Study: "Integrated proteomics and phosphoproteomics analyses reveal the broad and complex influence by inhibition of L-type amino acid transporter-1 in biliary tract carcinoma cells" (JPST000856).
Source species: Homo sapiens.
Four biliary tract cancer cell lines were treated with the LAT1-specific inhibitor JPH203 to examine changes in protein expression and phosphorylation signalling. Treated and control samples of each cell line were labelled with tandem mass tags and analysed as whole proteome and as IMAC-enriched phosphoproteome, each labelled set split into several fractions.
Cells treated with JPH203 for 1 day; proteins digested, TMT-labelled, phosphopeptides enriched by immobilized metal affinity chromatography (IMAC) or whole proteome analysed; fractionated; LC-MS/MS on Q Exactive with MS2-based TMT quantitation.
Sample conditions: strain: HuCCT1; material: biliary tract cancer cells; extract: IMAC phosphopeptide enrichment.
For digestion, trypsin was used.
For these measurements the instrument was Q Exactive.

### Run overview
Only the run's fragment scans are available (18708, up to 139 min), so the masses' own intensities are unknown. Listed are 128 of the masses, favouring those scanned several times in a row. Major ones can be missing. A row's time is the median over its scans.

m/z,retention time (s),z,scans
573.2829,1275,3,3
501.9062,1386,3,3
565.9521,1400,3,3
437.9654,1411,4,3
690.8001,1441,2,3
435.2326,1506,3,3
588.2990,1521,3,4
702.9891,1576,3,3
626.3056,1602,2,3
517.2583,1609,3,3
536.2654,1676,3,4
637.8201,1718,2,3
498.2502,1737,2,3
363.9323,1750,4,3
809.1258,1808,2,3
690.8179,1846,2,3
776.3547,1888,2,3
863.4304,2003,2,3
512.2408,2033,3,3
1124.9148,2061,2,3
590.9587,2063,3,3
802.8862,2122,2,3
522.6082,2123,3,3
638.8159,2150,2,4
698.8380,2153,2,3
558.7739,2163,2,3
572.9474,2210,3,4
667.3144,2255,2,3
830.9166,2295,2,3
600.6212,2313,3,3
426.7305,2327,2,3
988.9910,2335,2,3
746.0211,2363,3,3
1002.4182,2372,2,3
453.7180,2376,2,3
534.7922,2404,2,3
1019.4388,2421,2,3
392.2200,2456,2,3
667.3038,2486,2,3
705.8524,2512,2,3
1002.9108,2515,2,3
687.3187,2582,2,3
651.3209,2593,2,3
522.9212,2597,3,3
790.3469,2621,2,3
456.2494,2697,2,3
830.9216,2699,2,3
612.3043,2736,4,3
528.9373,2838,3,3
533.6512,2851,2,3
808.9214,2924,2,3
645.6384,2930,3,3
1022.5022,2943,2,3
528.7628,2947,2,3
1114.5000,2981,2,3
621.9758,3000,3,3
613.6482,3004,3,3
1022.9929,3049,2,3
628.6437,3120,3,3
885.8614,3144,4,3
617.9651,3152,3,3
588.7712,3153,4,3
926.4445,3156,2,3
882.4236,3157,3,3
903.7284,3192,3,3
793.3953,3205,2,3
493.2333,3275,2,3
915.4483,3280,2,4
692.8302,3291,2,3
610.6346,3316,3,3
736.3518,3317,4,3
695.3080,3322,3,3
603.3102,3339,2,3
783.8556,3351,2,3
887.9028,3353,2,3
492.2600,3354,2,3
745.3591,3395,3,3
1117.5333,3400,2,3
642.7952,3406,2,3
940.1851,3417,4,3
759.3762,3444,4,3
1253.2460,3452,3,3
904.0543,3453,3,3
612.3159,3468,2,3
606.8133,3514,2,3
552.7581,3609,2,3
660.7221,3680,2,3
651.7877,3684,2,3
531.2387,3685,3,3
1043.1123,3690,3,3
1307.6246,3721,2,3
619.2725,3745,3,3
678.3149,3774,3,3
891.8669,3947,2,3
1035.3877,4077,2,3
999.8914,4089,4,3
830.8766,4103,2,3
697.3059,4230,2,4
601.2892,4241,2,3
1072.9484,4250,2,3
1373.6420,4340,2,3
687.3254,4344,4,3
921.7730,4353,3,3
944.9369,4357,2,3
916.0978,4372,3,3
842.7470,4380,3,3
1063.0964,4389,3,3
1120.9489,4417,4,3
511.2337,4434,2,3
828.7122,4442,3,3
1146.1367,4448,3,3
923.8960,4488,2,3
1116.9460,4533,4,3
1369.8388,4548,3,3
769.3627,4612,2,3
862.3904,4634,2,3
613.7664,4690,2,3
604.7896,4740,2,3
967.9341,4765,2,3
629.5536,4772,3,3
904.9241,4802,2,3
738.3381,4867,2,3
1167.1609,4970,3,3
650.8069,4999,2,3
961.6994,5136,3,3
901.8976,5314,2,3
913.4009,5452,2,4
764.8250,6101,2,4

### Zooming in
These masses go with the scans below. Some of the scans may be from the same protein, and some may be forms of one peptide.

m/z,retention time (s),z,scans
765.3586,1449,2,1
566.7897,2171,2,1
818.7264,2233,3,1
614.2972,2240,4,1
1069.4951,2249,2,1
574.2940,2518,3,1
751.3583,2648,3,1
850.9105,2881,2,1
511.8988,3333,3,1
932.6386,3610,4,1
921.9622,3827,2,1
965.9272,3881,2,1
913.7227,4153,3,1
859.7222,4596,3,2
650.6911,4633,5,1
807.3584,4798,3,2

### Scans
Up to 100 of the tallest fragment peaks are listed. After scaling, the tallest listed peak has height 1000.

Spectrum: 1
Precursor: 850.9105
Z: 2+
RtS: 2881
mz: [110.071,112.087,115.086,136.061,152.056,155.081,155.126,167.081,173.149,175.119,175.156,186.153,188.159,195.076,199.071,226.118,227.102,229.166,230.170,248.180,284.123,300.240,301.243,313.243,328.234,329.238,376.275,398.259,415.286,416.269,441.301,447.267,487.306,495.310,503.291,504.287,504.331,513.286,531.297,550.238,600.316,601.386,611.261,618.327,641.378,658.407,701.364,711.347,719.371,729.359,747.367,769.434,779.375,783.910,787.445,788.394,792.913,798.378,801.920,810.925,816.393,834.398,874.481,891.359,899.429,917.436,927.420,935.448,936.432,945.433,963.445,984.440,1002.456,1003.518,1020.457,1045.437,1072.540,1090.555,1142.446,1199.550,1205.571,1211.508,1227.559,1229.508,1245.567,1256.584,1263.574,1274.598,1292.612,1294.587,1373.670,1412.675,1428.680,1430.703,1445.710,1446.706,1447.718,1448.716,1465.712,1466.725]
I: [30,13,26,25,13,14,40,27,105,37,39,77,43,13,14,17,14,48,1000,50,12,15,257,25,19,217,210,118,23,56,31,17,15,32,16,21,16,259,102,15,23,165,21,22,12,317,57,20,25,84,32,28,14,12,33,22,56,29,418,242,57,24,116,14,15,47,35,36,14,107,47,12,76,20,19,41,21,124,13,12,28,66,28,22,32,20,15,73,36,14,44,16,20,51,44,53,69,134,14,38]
Sequence: [TMT6plex]-VS[Phospho]DSESEGPQK[TMT6plex]
Confidence: 0.80
Close rivals: [TMT6plex]-VSDS[Phospho]ESEGPQK[TMT6plex] 0.10; [TMT6plex]-VSDSES[Phospho]EGPQK[TMT6plex] 0.05
Same sequence; the site is what is uncertain.
Fragment assignments, assuming the first: 376.275 is y1, 504.331 is y2, 601.386 is y3, 658.407 is y4, 787.445 is y5, 874.481 is y6, 1003.518 is y7, 1090.555 is y8, 1205.571 is y9, 329.238 is b1, 611.261 is b3, 487.306 is y2-NH3, 641.378 is y4-NH3, 769.434 is y5-H2O, 1072.540 is y8-H2O, 1274.598 is y10-H3PO4, 398.259 is b2-H3PO4, 513.286 is b3-H3PO4, 600.316 is b4-H3PO4, 729.359 is b5-H3PO4, 816.393 is b6-H3PO4, 945.433 is b7-H3PO4, 1002.456 is b8-H3PO4, 1227.559 is b10-H3PO4, 301.243 is a1, 801.920 is precursor-H3PO4(2+), 155.081 is int(GP), 226.118 is int(PQ), 284.123 is int(EGP), 230.170 is intact tag

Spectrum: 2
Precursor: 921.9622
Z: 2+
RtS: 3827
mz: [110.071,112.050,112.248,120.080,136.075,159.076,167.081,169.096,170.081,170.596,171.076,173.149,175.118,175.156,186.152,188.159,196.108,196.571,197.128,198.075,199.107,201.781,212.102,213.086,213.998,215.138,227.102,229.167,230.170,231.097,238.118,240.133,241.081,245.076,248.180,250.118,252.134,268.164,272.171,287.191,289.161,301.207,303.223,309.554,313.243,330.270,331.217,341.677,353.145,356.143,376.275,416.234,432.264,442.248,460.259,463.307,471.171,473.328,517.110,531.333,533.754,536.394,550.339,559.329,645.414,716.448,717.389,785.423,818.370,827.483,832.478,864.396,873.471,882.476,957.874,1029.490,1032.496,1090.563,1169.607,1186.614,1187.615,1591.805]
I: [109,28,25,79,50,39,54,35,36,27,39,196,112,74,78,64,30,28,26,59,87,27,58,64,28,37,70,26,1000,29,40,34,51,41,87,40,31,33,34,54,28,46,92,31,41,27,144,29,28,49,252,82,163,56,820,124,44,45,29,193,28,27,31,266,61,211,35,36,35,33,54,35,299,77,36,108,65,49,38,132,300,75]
Sequence: [TMT6plex]-TEVPEEDALS[Phospho]SK[TMT6plex]
Confidence: 0.98
Close rivals: none close
Fragment assignments: 376.275 is y1, 463.307 is y2, 331.217 is b1, 460.259 is b2, 559.329 is b3, 785.423 is b5, 1029.490 is b7, 645.414 is y4-H3PO4, 716.448 is y5-H3PO4, 1186.614 is y9-H3PO4, 442.248 is b2-H2O, 303.223 is a1, 432.264 is a2, 531.333 is a3, 356.143 is int(PEE), 471.171 is int(PEED), 230.170 is intact tag

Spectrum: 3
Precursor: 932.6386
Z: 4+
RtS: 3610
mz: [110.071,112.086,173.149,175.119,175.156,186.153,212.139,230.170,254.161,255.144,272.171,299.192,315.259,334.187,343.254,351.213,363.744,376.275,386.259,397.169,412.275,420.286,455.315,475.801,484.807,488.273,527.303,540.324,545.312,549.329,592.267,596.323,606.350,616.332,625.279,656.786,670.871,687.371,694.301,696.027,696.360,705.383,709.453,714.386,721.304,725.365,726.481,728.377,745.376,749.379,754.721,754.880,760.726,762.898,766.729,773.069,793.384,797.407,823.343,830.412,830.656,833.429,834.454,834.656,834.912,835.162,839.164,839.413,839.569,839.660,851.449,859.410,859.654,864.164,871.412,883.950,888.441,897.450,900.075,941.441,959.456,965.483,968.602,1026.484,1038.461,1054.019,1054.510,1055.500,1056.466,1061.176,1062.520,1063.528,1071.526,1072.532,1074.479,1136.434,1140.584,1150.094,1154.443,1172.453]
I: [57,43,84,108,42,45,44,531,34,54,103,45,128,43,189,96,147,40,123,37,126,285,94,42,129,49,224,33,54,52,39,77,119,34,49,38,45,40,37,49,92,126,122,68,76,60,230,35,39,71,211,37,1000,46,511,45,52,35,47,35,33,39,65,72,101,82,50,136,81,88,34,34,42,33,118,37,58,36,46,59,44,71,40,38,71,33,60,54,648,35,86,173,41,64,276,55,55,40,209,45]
Sequence: [TMT6plex]-IS[Phospho]DS[Phospho]ESEDPPRHQAS[Phospho]DS[Phospho]ENEELPK[TMT6plex]PR
Confidence: 0.80
Close rivals: [TMT6plex]-IS[Phospho]DSES[Phospho]EDPPRHQAS[Phospho]DS[Phospho]ENEELPK[TMT6plex]PR 0.15
Same sequence; the site is what is uncertain.
Fragment assignments, assuming the first: 175.119 is y1, 272.171 is y2, 726.481 is y4, 363.744 is y4(2+), 839.569 is y5, 420.286 is y5(2+), 968.602 is y6, 484.807 is y6(2+), 549.329 is y7(2+), 606.350 is y8(2+), 670.871 is y9(2+), 343.254 is b1, 625.279 is b3, 254.161 is y2-H2O, 255.144 is y2-NH3, 709.453 is y4-NH3, 475.801 is y6-H2O(2+), 540.324 is y7-H2O(2+), 705.383 is y10-H3PO4(2+), 762.898 is y11-H3PO4(2+), 412.275 is b2-H3PO4, 527.303 is b3-H3PO4, 694.301 is b4-H3PO4, 823.343 is b5-H3PO4, 1154.443 is b8-H3PO4, 315.259 is a1, 351.213 is int(PPR), 488.273 is int(PPRH), 616.332 is int(PPRHQ), 687.371 is int(PPRHQA), 110.071 is imm H, 112.086 is imm R-NH3, 230.170 is intact tag

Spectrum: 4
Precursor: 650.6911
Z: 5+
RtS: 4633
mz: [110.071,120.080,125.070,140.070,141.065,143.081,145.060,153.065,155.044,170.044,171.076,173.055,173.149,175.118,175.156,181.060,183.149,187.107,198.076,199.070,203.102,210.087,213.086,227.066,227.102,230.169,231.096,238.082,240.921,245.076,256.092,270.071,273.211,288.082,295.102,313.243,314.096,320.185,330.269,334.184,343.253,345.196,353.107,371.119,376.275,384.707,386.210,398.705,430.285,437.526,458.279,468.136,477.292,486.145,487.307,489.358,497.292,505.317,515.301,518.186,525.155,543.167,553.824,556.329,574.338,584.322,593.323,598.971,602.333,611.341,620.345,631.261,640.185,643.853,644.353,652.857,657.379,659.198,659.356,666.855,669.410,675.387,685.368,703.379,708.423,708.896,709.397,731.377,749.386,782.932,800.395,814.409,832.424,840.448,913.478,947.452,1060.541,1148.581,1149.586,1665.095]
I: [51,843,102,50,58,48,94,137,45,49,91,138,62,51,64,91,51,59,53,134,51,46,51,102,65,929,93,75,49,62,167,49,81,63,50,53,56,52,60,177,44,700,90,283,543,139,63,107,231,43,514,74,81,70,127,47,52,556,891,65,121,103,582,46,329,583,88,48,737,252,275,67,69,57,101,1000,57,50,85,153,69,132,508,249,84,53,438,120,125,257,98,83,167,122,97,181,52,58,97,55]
Sequence: [TMT6plex]-DLGSTEDGDGT[Phospho]DDFLT[Phospho]DK[TMT6plex]EDEK[TMT6plex]
Confidence: 0.99
Close rivals: none close
Fragment assignments: 376.275 is y1, 505.317 is y2, 620.345 is y3, 749.386 is y4, 553.824 is y5(2+), 611.341 is y6(2+), 345.196 is b1, 458.279 is b2, 515.301 is b3, 602.333 is b4, 703.379 is b5, 832.424 is b6, 947.452 is b7, 731.377 is y4-H2O, 652.857 is y7-H3PO4(2+), 709.397 is y8-H3PO4(2+), 782.932 is y9-H3PO4(2+), 840.448 is y10-H3PO4(2+), 497.292 is b3-H2O, 584.322 is b4-H2O, 685.368 is b5-H2O, 814.409 is b6-H2O, 430.285 is a2, 487.307 is a3, 574.338 is a4, 675.387 is a5, 145.060 is int(GS), 173.055 is int(DG), 203.102 is int(TE-CO), 213.086 is int(TE-H2O), 227.066 is int(ED-H2O), 231.096 is int(TE), 245.076 is int(ED), 288.082 is int(DGD), 120.080 is imm F, 230.169 is intact tag

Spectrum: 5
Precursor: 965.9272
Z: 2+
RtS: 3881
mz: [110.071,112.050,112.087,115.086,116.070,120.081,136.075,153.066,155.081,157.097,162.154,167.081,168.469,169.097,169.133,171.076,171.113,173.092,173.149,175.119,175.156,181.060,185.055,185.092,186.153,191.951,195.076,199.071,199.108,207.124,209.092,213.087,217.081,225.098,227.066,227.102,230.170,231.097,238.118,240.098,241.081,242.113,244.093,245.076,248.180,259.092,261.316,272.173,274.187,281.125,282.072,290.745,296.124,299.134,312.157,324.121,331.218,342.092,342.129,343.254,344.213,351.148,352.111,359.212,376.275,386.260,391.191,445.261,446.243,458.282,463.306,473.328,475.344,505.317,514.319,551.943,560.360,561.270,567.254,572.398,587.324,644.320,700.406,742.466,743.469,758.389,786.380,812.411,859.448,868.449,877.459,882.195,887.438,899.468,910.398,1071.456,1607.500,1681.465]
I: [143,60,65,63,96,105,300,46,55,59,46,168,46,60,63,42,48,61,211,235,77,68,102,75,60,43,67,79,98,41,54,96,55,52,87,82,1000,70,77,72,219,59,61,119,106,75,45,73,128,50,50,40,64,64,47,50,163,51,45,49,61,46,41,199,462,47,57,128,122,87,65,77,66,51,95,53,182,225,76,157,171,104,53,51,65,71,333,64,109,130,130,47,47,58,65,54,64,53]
Sequence: [TMT6plex]-ESDFSDT[Phospho]LS[Phospho]PSK[TMT6plex]
Confidence: 0.90
Close rivals: [TMT6plex]-ESDFS[Phospho]DTLS[Phospho]PSK[TMT6plex] 0.10
Same sequence; the site is what is uncertain.
Fragment assignments, assuming the first: 376.275 is y1, 463.306 is y2, 560.360 is y3, 359.212 is b1, 446.243 is b2, 561.270 is b3, 910.398 is b6, 742.466 is y5-H3PO4, 331.218 is a1, 120.081 is imm F, 230.170 is intact tag

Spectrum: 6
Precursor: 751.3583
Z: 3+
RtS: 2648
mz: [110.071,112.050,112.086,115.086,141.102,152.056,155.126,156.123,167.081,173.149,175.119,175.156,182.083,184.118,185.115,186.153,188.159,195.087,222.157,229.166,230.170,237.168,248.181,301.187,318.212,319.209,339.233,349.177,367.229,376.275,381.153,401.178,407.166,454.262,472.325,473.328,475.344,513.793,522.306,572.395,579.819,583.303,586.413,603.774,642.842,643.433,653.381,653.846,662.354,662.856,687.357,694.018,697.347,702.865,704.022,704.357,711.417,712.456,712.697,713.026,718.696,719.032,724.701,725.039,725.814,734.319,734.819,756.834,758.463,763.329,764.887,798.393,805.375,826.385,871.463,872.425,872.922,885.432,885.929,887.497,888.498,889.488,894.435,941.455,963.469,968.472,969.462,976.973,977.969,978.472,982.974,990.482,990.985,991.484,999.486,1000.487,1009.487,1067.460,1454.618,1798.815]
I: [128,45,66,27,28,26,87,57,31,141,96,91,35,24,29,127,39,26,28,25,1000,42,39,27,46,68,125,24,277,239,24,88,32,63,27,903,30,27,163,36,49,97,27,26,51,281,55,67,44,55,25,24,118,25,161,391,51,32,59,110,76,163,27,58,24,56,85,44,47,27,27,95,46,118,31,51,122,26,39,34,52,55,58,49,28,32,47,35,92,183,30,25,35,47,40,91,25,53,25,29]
Sequence: [TMT6plex]-HSENET[Phospho]SDREDGLPK[TMT6plex]
Confidence: 0.55
Close rivals: [TMT6plex]-HSENETS[Phospho]DREDGLPK[TMT6plex] 0.45
Same sequence; the site is what is uncertain.
Fragment assignments, assuming the first: 376.275 is y1, 473.328 is y2, 237.168 is y2(2+), 586.413 is y3, 643.433 is y4, 758.463 is y5, 887.497 is y6, 522.306 is y7(2+), 579.819 is y8(2+), 1798.815 is y13, 367.229 is b1, 184.118 is b1(2+), 454.262 is b2, 583.303 is b3, 697.347 is b4, 349.177 is b4(2+), 826.385 is b5, 513.793 is y7-NH3(2+), 894.435 is y14-H3PO4(2+), 339.233 is a1, 798.393 is a5, 718.696 is precursor-H3PO4(3+), 401.178 is int(DRE), 110.071 is imm H, 112.086 is imm R-NH3, 230.170 is intact tag, 719.032 is precursor-H3PO4(3+) isotope

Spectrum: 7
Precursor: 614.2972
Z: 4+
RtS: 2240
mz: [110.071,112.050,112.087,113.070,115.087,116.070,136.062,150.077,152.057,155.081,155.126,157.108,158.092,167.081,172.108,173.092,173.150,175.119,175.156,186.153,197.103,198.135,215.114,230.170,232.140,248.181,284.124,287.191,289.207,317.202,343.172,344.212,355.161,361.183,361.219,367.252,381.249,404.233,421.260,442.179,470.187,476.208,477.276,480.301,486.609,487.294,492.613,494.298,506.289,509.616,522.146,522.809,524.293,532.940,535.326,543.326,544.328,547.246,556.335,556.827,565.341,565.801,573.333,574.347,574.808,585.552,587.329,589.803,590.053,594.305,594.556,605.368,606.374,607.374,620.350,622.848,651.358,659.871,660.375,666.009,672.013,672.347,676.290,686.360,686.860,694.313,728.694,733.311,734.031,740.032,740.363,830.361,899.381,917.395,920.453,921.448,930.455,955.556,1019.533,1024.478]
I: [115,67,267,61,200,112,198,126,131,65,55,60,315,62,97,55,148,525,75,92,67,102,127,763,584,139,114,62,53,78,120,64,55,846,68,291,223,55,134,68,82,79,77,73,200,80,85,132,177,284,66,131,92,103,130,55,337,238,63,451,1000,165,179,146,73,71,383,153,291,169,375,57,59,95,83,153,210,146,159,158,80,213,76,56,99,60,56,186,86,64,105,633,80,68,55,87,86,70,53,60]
Sequence: [TMT6plex]-SSK[TMT6plex]PEGEAGRS[Phospho]PGEADEGR
Confidence: 0.99
Close rivals: none close
Fragment assignments: 175.119 is y1, 232.140 is y2, 361.183 is y3, 476.208 is y4, 547.246 is y5, 676.290 is y6, 733.311 is y7, 830.361 is y8, 317.202 is b1, 404.233 is b2, 381.249 is b3(2+), 494.298 is b5(2+), 522.809 is b6(2+), 587.329 is b7(2+), 622.848 is b8(2+), 651.358 is b9(2+), 486.609 is b10(3+), 157.108 is y1-H2O, 158.092 is y1-NH3, 215.114 is y2-NH3, 343.172 is y3-H2O, 899.381 is y9-H3PO4, 421.260 is b4-NH3(2+), 289.207 is a1, 589.803 is precursor-H3PO4(4+), 284.124 is int(PEG), 355.161 is int(PGEA), 470.187 is int(PGEAD), 112.087 is imm R-NH3, 230.170 is intact tag, 590.053 is precursor-H3PO4(4+) isotope

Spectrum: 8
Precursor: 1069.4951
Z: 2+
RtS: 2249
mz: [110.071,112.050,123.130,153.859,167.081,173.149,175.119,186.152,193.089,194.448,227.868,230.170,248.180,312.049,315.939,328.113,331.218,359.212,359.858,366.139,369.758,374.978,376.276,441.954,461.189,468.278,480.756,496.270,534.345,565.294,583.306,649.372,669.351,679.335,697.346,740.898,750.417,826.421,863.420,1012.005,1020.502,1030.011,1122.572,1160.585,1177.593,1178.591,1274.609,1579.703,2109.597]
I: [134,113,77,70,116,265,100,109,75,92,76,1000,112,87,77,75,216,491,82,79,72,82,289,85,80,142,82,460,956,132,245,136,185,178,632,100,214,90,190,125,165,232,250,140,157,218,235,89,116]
Sequence: [TMT6plex]-EHSNPS[Phospho]PSQDTDGTK[TMT6plex]
Confidence: 0.98
Close rivals: none close
Fragment assignments: 376.276 is y1, 534.345 is y3, 649.372 is y4, 750.417 is y5, 1177.593 is y9, 359.212 is b1, 496.270 is b2, 583.306 is b3, 697.346 is b4, 565.294 is b3-H2O, 679.335 is b4-H2O, 863.420 is b6-H3PO4, 331.218 is a1, 468.278 is a2, 669.351 is a4, 1020.502 is precursor-H3PO4(2+), 110.071 is imm H, 230.170 is intact tag, 1178.591 is y9 isotope

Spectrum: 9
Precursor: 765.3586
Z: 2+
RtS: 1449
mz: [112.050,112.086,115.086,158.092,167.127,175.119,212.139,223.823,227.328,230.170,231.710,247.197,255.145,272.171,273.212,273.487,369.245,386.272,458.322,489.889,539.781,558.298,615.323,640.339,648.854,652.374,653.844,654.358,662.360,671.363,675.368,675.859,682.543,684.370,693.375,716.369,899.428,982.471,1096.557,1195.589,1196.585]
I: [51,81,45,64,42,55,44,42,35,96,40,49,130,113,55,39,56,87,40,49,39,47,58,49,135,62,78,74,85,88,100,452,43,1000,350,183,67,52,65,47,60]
Sequence: [TMT6plex]-RM[Oxidation]NS[Phospho]TGGQTPR
Confidence: 0.95
Close rivals: none close
Fragment assignments: 175.119 is y1, 272.171 is y2, 558.298 is y5, 615.323 is y6, 716.369 is y7, 386.272 is b1, 158.092 is y1-NH3, 255.145 is y2-NH3, 899.428 is y9-H3PO4, 112.086 is imm R-NH3, 230.170 is intact tag

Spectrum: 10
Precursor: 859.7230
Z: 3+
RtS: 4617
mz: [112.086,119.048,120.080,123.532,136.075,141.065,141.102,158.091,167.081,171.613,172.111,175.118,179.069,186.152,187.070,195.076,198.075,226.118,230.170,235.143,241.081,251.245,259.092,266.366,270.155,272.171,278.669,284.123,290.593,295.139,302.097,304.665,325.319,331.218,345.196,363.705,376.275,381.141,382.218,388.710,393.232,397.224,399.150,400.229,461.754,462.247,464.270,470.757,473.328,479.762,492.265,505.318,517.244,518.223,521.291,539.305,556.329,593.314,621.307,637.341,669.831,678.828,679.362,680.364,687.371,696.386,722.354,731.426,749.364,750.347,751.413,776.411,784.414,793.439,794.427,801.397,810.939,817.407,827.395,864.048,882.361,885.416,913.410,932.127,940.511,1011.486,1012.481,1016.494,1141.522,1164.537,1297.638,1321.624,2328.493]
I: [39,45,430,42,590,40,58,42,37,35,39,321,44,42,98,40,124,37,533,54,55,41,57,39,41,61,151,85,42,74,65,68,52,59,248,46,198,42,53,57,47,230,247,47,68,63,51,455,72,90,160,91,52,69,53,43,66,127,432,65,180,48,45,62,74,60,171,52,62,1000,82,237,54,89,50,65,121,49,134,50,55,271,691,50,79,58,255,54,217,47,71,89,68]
Sequence: [TMT6plex]-DFQEYVEPGEDFPAS[Phospho]PQRR at M+1
Confidence: 0.90
Close rivals: none close
Fragment assignments: 175.118 is y1, 331.218 is y2, 556.329 is y4, 278.669 is y4(2+), 345.196 is b1, 492.265 is b2, 749.364 is b4, 1011.486 is b6, 158.091 is y1-NH3, 539.305 is y4-NH3, 270.155 is y4-NH3(2+), 696.386 is y6-H3PO4, 793.439 is y7-H3PO4, 397.224 is y7-H3PO4(2+), 940.511 is y8-H3PO4, 470.757 is y8-H3PO4(2+), 621.307 is y11-H3PO4(2+), 669.831 is y12-H3PO4(2+), 464.270 is a2, 284.123 is int(EPG), 302.097 is int(GED), 382.218 is int(PQR), 399.150 is int(PGED), 112.086 is imm R-NH3, 120.080 is imm F, 136.075 is imm Y, 230.170 is intact tag, 1012.481 is b6 isotope

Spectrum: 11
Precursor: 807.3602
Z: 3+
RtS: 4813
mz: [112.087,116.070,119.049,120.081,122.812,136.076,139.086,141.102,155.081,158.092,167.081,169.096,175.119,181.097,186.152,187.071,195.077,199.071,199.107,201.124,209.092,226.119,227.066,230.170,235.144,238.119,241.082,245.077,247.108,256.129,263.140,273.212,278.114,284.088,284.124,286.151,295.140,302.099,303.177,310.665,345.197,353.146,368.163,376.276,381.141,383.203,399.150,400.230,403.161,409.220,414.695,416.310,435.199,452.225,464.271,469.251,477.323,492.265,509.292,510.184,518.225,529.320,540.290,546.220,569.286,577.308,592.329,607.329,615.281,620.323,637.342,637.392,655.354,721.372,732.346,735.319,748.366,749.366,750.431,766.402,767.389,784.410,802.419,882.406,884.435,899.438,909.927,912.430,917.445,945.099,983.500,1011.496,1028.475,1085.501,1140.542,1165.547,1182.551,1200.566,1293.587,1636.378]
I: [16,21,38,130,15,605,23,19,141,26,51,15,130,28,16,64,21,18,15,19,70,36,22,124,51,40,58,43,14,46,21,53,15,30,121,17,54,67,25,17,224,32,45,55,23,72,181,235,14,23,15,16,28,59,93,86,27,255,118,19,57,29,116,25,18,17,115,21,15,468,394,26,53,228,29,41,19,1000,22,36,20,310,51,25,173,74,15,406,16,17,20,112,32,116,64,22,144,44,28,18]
Sequence: [TMT6plex]-DFQEYVEPGEDFPAS[Phospho]PQR
Confidence: 0.99
Close rivals: none close
Fragment assignments: 175.119 is y1, 303.177 is y2, 400.230 is y3, 735.319 is y6, 368.163 is y6(2+), 345.197 is b1, 492.265 is b2, 620.323 is b3, 749.366 is b4, 912.430 is b5, 1011.496 is b6, 1140.542 is b7, 158.092 is y1-NH3, 286.151 is y2-NH3, 383.203 is y3-NH3, 469.251 is y4-H3PO4, 540.290 is y5-H3PO4, 637.342 is y6-H3PO4, 784.410 is y7-H3PO4, 899.438 is y8-H3PO4, 1028.475 is y9-H3PO4, 1085.501 is y10-H3PO4, 1182.551 is y11-H3PO4, 732.346 is b4-NH3, 464.271 is a2, 592.329 is a3, 721.372 is a4, 884.435 is a5, 983.500 is a6, 141.102 is int(PA-CO), 155.081 is int(PG), 169.096 is int(PA), 187.071 is int(GE), 226.119 is int(PQ), 227.066 is int(ED-H2O), 235.144 is int(YV-CO), 245.077 is int(ED), 263.140 is int(YV), 284.088 is int(GED-H2O), 284.124 is int(EPG), 302.099 is int(GED), 399.150 is int(PGED), 546.220 is int(PGEDF), 112.087 is imm R-NH3, 120.081 is imm F, 136.076 is imm Y, 230.170 is intact tag

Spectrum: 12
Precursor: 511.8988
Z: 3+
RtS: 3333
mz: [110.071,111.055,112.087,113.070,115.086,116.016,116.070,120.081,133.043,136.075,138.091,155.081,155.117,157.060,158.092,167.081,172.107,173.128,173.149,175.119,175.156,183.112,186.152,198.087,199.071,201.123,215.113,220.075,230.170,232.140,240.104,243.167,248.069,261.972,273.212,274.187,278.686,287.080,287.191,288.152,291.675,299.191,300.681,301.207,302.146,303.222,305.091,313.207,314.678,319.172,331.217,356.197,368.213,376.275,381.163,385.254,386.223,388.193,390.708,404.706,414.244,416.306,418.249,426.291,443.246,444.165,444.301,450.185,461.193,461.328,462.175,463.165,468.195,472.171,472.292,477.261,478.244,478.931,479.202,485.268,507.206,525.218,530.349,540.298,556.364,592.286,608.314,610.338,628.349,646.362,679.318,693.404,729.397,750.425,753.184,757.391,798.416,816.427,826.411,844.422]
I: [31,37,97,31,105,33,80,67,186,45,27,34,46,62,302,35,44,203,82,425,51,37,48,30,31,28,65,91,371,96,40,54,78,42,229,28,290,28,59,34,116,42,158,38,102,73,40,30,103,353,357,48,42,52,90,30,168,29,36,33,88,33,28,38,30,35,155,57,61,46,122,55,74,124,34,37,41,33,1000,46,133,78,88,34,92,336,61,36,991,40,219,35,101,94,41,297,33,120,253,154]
Sequence: [TMT6plex]-TLS[Phospho]DESLC[Carbamidomethyl]SGR
Confidence: 0.99
Close rivals: none close
Fragment assignments: 175.119 is y1, 232.140 is y2, 319.172 is y3, 479.202 is y4, 240.104 is y4(2+), 592.286 is y5, 679.318 is y6, 331.217 is b1, 444.301 is b2, 158.092 is y1-NH3, 215.113 is y2-NH3, 302.146 is y3-NH3, 461.193 is y4-H2O, 462.175 is y4-NH3, 426.291 is b2-H2O, 628.349 is b4-H3PO4, 757.391 is b5-H3PO4, 844.422 is b6-H3PO4, 303.222 is a1, 416.306 is a2, 173.128 is int(SL-CO), 183.112 is int(SL-H2O), 201.123 is int(SL), 220.075 is int(C[Carbamidomethyl]S-CO), 248.069 is int(C[Carbamidomethyl]S), 287.080 is int(C[Carbamidomethyl]SG-H2O), 305.091 is int(C[Carbamidomethyl]SG), 112.087 is imm R-NH3, 133.043 is imm C(cam), 230.170 is intact tag

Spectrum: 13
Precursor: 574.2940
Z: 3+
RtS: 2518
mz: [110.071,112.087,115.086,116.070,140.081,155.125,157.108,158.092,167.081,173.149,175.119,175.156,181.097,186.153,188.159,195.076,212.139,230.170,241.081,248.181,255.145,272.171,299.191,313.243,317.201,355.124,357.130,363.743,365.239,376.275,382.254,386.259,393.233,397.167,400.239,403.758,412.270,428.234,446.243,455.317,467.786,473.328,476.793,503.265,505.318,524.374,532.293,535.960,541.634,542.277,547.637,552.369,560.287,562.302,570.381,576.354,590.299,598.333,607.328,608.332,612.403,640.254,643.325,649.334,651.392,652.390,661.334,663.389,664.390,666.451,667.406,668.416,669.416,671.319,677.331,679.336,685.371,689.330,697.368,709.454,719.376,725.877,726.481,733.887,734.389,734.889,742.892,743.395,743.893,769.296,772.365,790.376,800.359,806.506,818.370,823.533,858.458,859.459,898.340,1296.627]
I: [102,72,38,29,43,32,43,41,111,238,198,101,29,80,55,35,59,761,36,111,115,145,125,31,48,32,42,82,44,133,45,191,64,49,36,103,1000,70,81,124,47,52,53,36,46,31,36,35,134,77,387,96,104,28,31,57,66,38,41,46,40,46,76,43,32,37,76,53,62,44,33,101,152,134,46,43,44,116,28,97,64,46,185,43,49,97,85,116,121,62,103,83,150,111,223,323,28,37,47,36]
Sequence: [TMT6plex]-S[Phospho]ENEEPPK[TMT6plex]PR
Confidence: 0.99
Close rivals: none close
Fragment assignments: 175.119 is y1, 272.171 is y2, 726.481 is y4, 363.743 is y4(2+), 823.533 is y5, 412.270 is y5(2+), 476.793 is y6(2+), 598.333 is y8(2+), 397.167 is b1, 640.254 is b3, 769.296 is b4, 898.340 is b5, 157.108 is y1-H2O, 158.092 is y1-NH3, 255.145 is y2-NH3, 612.403 is y3-NH3, 709.454 is y4-NH3, 806.506 is y5-NH3, 403.758 is y5-NH3(2+), 467.786 is y6-H2O(2+), 428.234 is b2-H3PO4, 542.277 is b3-H3PO4, 671.319 is b4-H3PO4, 800.359 is b5-H3PO4, 541.634 is precursor-H3PO4(3+), 552.369 is int(PPK[TMT6plex]), 112.087 is imm R-NH3, 230.170 is intact tag

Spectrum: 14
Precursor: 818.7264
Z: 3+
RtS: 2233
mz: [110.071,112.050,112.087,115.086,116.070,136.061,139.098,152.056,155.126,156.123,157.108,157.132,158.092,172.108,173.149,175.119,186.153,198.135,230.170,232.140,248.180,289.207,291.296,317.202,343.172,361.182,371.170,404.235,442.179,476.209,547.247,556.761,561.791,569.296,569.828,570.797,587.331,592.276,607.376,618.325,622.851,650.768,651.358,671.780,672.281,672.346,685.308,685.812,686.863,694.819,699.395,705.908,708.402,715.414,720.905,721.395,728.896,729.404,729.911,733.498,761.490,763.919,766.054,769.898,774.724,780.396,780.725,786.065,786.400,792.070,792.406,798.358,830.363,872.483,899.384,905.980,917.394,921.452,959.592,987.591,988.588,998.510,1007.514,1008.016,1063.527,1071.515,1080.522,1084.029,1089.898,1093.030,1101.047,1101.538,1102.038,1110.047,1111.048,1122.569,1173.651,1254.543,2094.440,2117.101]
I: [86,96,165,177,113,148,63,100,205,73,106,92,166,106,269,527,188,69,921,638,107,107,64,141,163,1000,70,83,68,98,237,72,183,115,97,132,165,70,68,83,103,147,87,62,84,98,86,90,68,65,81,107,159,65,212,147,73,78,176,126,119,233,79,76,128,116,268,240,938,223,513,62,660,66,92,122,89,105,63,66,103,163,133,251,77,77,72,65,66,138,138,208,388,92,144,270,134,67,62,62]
The same neutral mass as scan 7, at another charge and at about the same time. Recurring here: that scan's b8(2+), b9(2+), y1, y2, y3, y4, y5 and y8.
Sequence: [TMT6plex]-SSK[TMT6plex]PEGEAGRS[Phospho]PGEADEGR
Confidence: 0.99
Close rivals: none close
Fragment assignments: 175.119 is y1, 232.140 is y2, 361.182 is y3, 476.209 is y4, 547.247 is y5, 830.363 is y8, 317.202 is b1, 404.235 is b2, 761.490 is b3, 987.591 is b5, 1173.651 is b7, 587.331 is b7(2+), 622.851 is b8(2+), 651.358 is b9(2+), 729.404 is b10(2+), 157.108 is y1-H2O, 158.092 is y1-NH3, 343.172 is y3-H2O, 899.384 is y9-H3PO4, 556.761 is y11-H3PO4(2+), 592.276 is y12-H3PO4(2+), 685.308 is y14-H3PO4(2+), 798.358 is y16-H3PO4(2+), 763.919 is b11-H3PO4(2+), 998.510 is b16-H3PO4(2+), 289.207 is a1, 733.498 is a3, 959.592 is a5, 786.065 is precursor-H3PO4(3+), 112.087 is imm R-NH3, 230.170 is intact tag, 685.812 is y14-H3PO4(2+) isotope

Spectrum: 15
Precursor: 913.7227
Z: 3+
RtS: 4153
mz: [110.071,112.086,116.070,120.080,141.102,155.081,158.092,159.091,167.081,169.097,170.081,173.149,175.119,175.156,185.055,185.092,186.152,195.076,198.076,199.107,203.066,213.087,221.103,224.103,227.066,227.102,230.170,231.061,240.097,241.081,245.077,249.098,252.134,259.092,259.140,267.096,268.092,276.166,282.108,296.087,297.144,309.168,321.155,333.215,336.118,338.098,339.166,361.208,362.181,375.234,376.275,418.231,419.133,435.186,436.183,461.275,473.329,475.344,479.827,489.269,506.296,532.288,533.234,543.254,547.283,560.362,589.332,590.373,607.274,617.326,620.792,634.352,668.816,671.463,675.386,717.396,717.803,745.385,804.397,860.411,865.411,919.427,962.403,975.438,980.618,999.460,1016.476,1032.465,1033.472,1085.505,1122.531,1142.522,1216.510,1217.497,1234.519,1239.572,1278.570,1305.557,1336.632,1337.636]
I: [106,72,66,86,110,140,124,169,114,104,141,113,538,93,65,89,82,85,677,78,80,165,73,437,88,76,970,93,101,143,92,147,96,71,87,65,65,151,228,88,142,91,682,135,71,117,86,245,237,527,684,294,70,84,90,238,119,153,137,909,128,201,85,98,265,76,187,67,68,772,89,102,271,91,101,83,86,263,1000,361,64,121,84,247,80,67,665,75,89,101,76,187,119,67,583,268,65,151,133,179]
Sequence: [TMT6plex]-MGAQQDDGSDAPPGS[Phospho]PDWAGDVTR
Confidence: 0.99
Close rivals: none close
Fragment assignments: 175.119 is y1, 276.166 is y2, 375.234 is y3, 547.283 is y5, 804.397 is y7, 919.427 is y8, 1016.476 is y9, 717.803 is y13(2+), 361.208 is b1, 418.231 is b2, 489.269 is b3, 617.326 is b4, 745.385 is b5, 860.411 is b6, 975.438 is b7, 1032.465 is b8, 1234.519 is b10, 1305.557 is b11, 158.092 is y1-NH3, 259.140 is y2-NH3, 999.460 is y9-NH3, 1085.505 is y10-H3PO4, 543.254 is y10-H3PO4(2+), 1142.522 is y11-H3PO4, 1239.572 is y12-H3PO4, 1336.632 is y13-H3PO4, 668.816 is y13-H3PO4(2+), 1216.510 is b10-H2O, 1217.497 is b10-NH3, 333.215 is a1, 461.275 is a3, 589.332 is a4, 717.396 is a5, 141.102 is int(AP-CO), 155.081 is int(PG), 169.097 is int(AP), 185.055 is int(SD-H2O), 185.092 is int(PD-CO), 203.066 is int(SD), 213.087 is int(PD), 231.061 is int(DD), 252.134 is int(PPG), 419.133 is int(PPGS[Phospho]), 112.086 is imm R-NH3, 159.091 is imm W, 230.170 is intact tag, 1033.472 is b8 isotope, 1337.636 is y13-H3PO4 isotope

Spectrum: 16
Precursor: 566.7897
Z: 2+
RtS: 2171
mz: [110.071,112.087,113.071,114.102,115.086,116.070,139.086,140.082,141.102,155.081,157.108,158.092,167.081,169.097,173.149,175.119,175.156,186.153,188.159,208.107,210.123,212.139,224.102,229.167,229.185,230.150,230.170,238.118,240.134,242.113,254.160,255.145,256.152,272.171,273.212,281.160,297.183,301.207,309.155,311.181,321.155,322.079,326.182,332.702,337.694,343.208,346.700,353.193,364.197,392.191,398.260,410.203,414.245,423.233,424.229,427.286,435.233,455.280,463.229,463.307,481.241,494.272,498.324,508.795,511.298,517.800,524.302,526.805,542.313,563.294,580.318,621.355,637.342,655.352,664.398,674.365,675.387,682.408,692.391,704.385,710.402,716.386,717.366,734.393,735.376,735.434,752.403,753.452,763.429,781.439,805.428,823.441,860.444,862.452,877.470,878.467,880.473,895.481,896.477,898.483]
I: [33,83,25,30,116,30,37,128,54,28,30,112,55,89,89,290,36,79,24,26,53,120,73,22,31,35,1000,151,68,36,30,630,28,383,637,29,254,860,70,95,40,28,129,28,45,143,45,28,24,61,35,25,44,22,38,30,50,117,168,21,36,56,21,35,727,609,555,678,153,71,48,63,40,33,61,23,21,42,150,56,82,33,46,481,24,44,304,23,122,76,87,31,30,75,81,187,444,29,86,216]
Sequence: [TMT6plex]-APGS[Phospho]PAAPR
Confidence: 0.99
Close rivals: none close
Fragment assignments: 175.119 is y1, 272.171 is y2, 343.208 is y3, 414.245 is y4, 511.298 is y5, 256.152 is y5(2+), 301.207 is b1, 398.260 is b2, 455.280 is b3, 157.108 is y1-H2O, 158.092 is y1-NH3, 254.160 is y2-H2O, 255.145 is y2-NH3, 326.182 is y3-NH3, 494.272 is y5-NH3, 580.318 is y6-H3PO4, 637.342 is y7-H3PO4, 734.393 is y8-H3PO4, 524.302 is b4-H3PO4, 621.355 is b5-H3PO4, 692.391 is b6-H3PO4, 763.429 is b7-H3PO4, 273.212 is a1, 427.286 is a3, 517.800 is precursor-H3PO4(2+), 141.102 is int(PA-CO), 155.081 is int(PG), 169.097 is int(PA), 240.134 is int(PAA), 322.079 is int(PGS[Phospho]), 112.087 is imm R-NH3, 230.170 is intact tag

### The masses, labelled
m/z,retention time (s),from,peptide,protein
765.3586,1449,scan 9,[TMT6plex]-RM[Oxidation]NS[Phospho]TGGQTPR,IWS1
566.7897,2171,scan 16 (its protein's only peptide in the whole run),[TMT6plex]-APGS[Phospho]PAAPR,NPDC1 (rests on one peptide)
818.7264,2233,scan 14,[TMT6plex]-SSK[TMT6plex]PEGEAGRS[Phospho]PGEADEGR,SIPA1L3
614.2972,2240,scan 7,[TMT6plex]-SSK[TMT6plex]PEGEAGRS[Phospho]PGEADEGR,SIPA1L3
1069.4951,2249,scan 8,[TMT6plex]-EHSNPS[Phospho]PSQDTDGTK[TMT6plex],SIPA1L3
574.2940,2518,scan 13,[TMT6plex]-S[Phospho]ENEEPPK[TMT6plex]PR,IWS1
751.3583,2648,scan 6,[TMT6plex]-HSENET[Phospho]SDREDGLPK[TMT6plex] (site uncertain),IWS1
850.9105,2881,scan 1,[TMT6plex]-VS[Phospho]DSESEGPQK[TMT6plex] (site uncertain),IWS1
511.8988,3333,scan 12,[TMT6plex]-TLS[Phospho]DESLC[Carbamidomethyl]SGR,SIPA1L3
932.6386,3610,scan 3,[TMT6plex]-IS[Phospho]DS[Phospho]ESEDPPRHQAS[Phospho]DS[Phospho]ENEELPK[TMT6plex]PR (site uncertain),IWS1
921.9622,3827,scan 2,[TMT6plex]-TEVPEEDALS[Phospho]SK[TMT6plex],TTC14
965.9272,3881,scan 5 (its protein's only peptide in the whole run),[TMT6plex]-ESDFSDT[Phospho]LS[Phospho]PSK[TMT6plex] (site uncertain),SLMAP (rests on one peptide)
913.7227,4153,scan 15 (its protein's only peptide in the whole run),[TMT6plex]-MGAQQDDGSDAPPGS[Phospho]PDWAGDVTR,ARHGEF17 (rests on one peptide)
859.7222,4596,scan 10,[TMT6plex]-DFQEYVEPGEDFPAS[Phospho]PQRR at M+1,DYNC1LI1
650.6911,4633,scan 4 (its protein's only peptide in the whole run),[TMT6plex]-DLGSTEDGDGT[Phospho]DDFLT[Phospho]DK[TMT6plex]EDEK[TMT6plex],SURF2 (rests on one peptide)
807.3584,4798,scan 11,[TMT6plex]-DFQEYVEPGEDFPAS[Phospho]PQR,DYNC1LI1

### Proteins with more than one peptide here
- Scans 1, 3, 6, 9 and 13: 5 peptides of Protein IWS1 homolog (IWS1, Q96ST2). These scans cover residues 48-62, 198-207, 247-272, 299-309 and 717-727 of its 819 residues.
- Scans 7, 8, 12 and 14: 3 peptides of Signal-induced proliferation-associated 1-like protein 3 (SIPA1L3, O60292). These scans cover residues 95-109, 307-325 and 1542-1552 of its 1781 residues.
- Scans 10 and 11: 2 peptides of Cytoplasmic dynein 1 light intermediate chain 1 (DYNC1LI1, Q9Y6G9). These scans cover residues 193-211 of its 523 residues.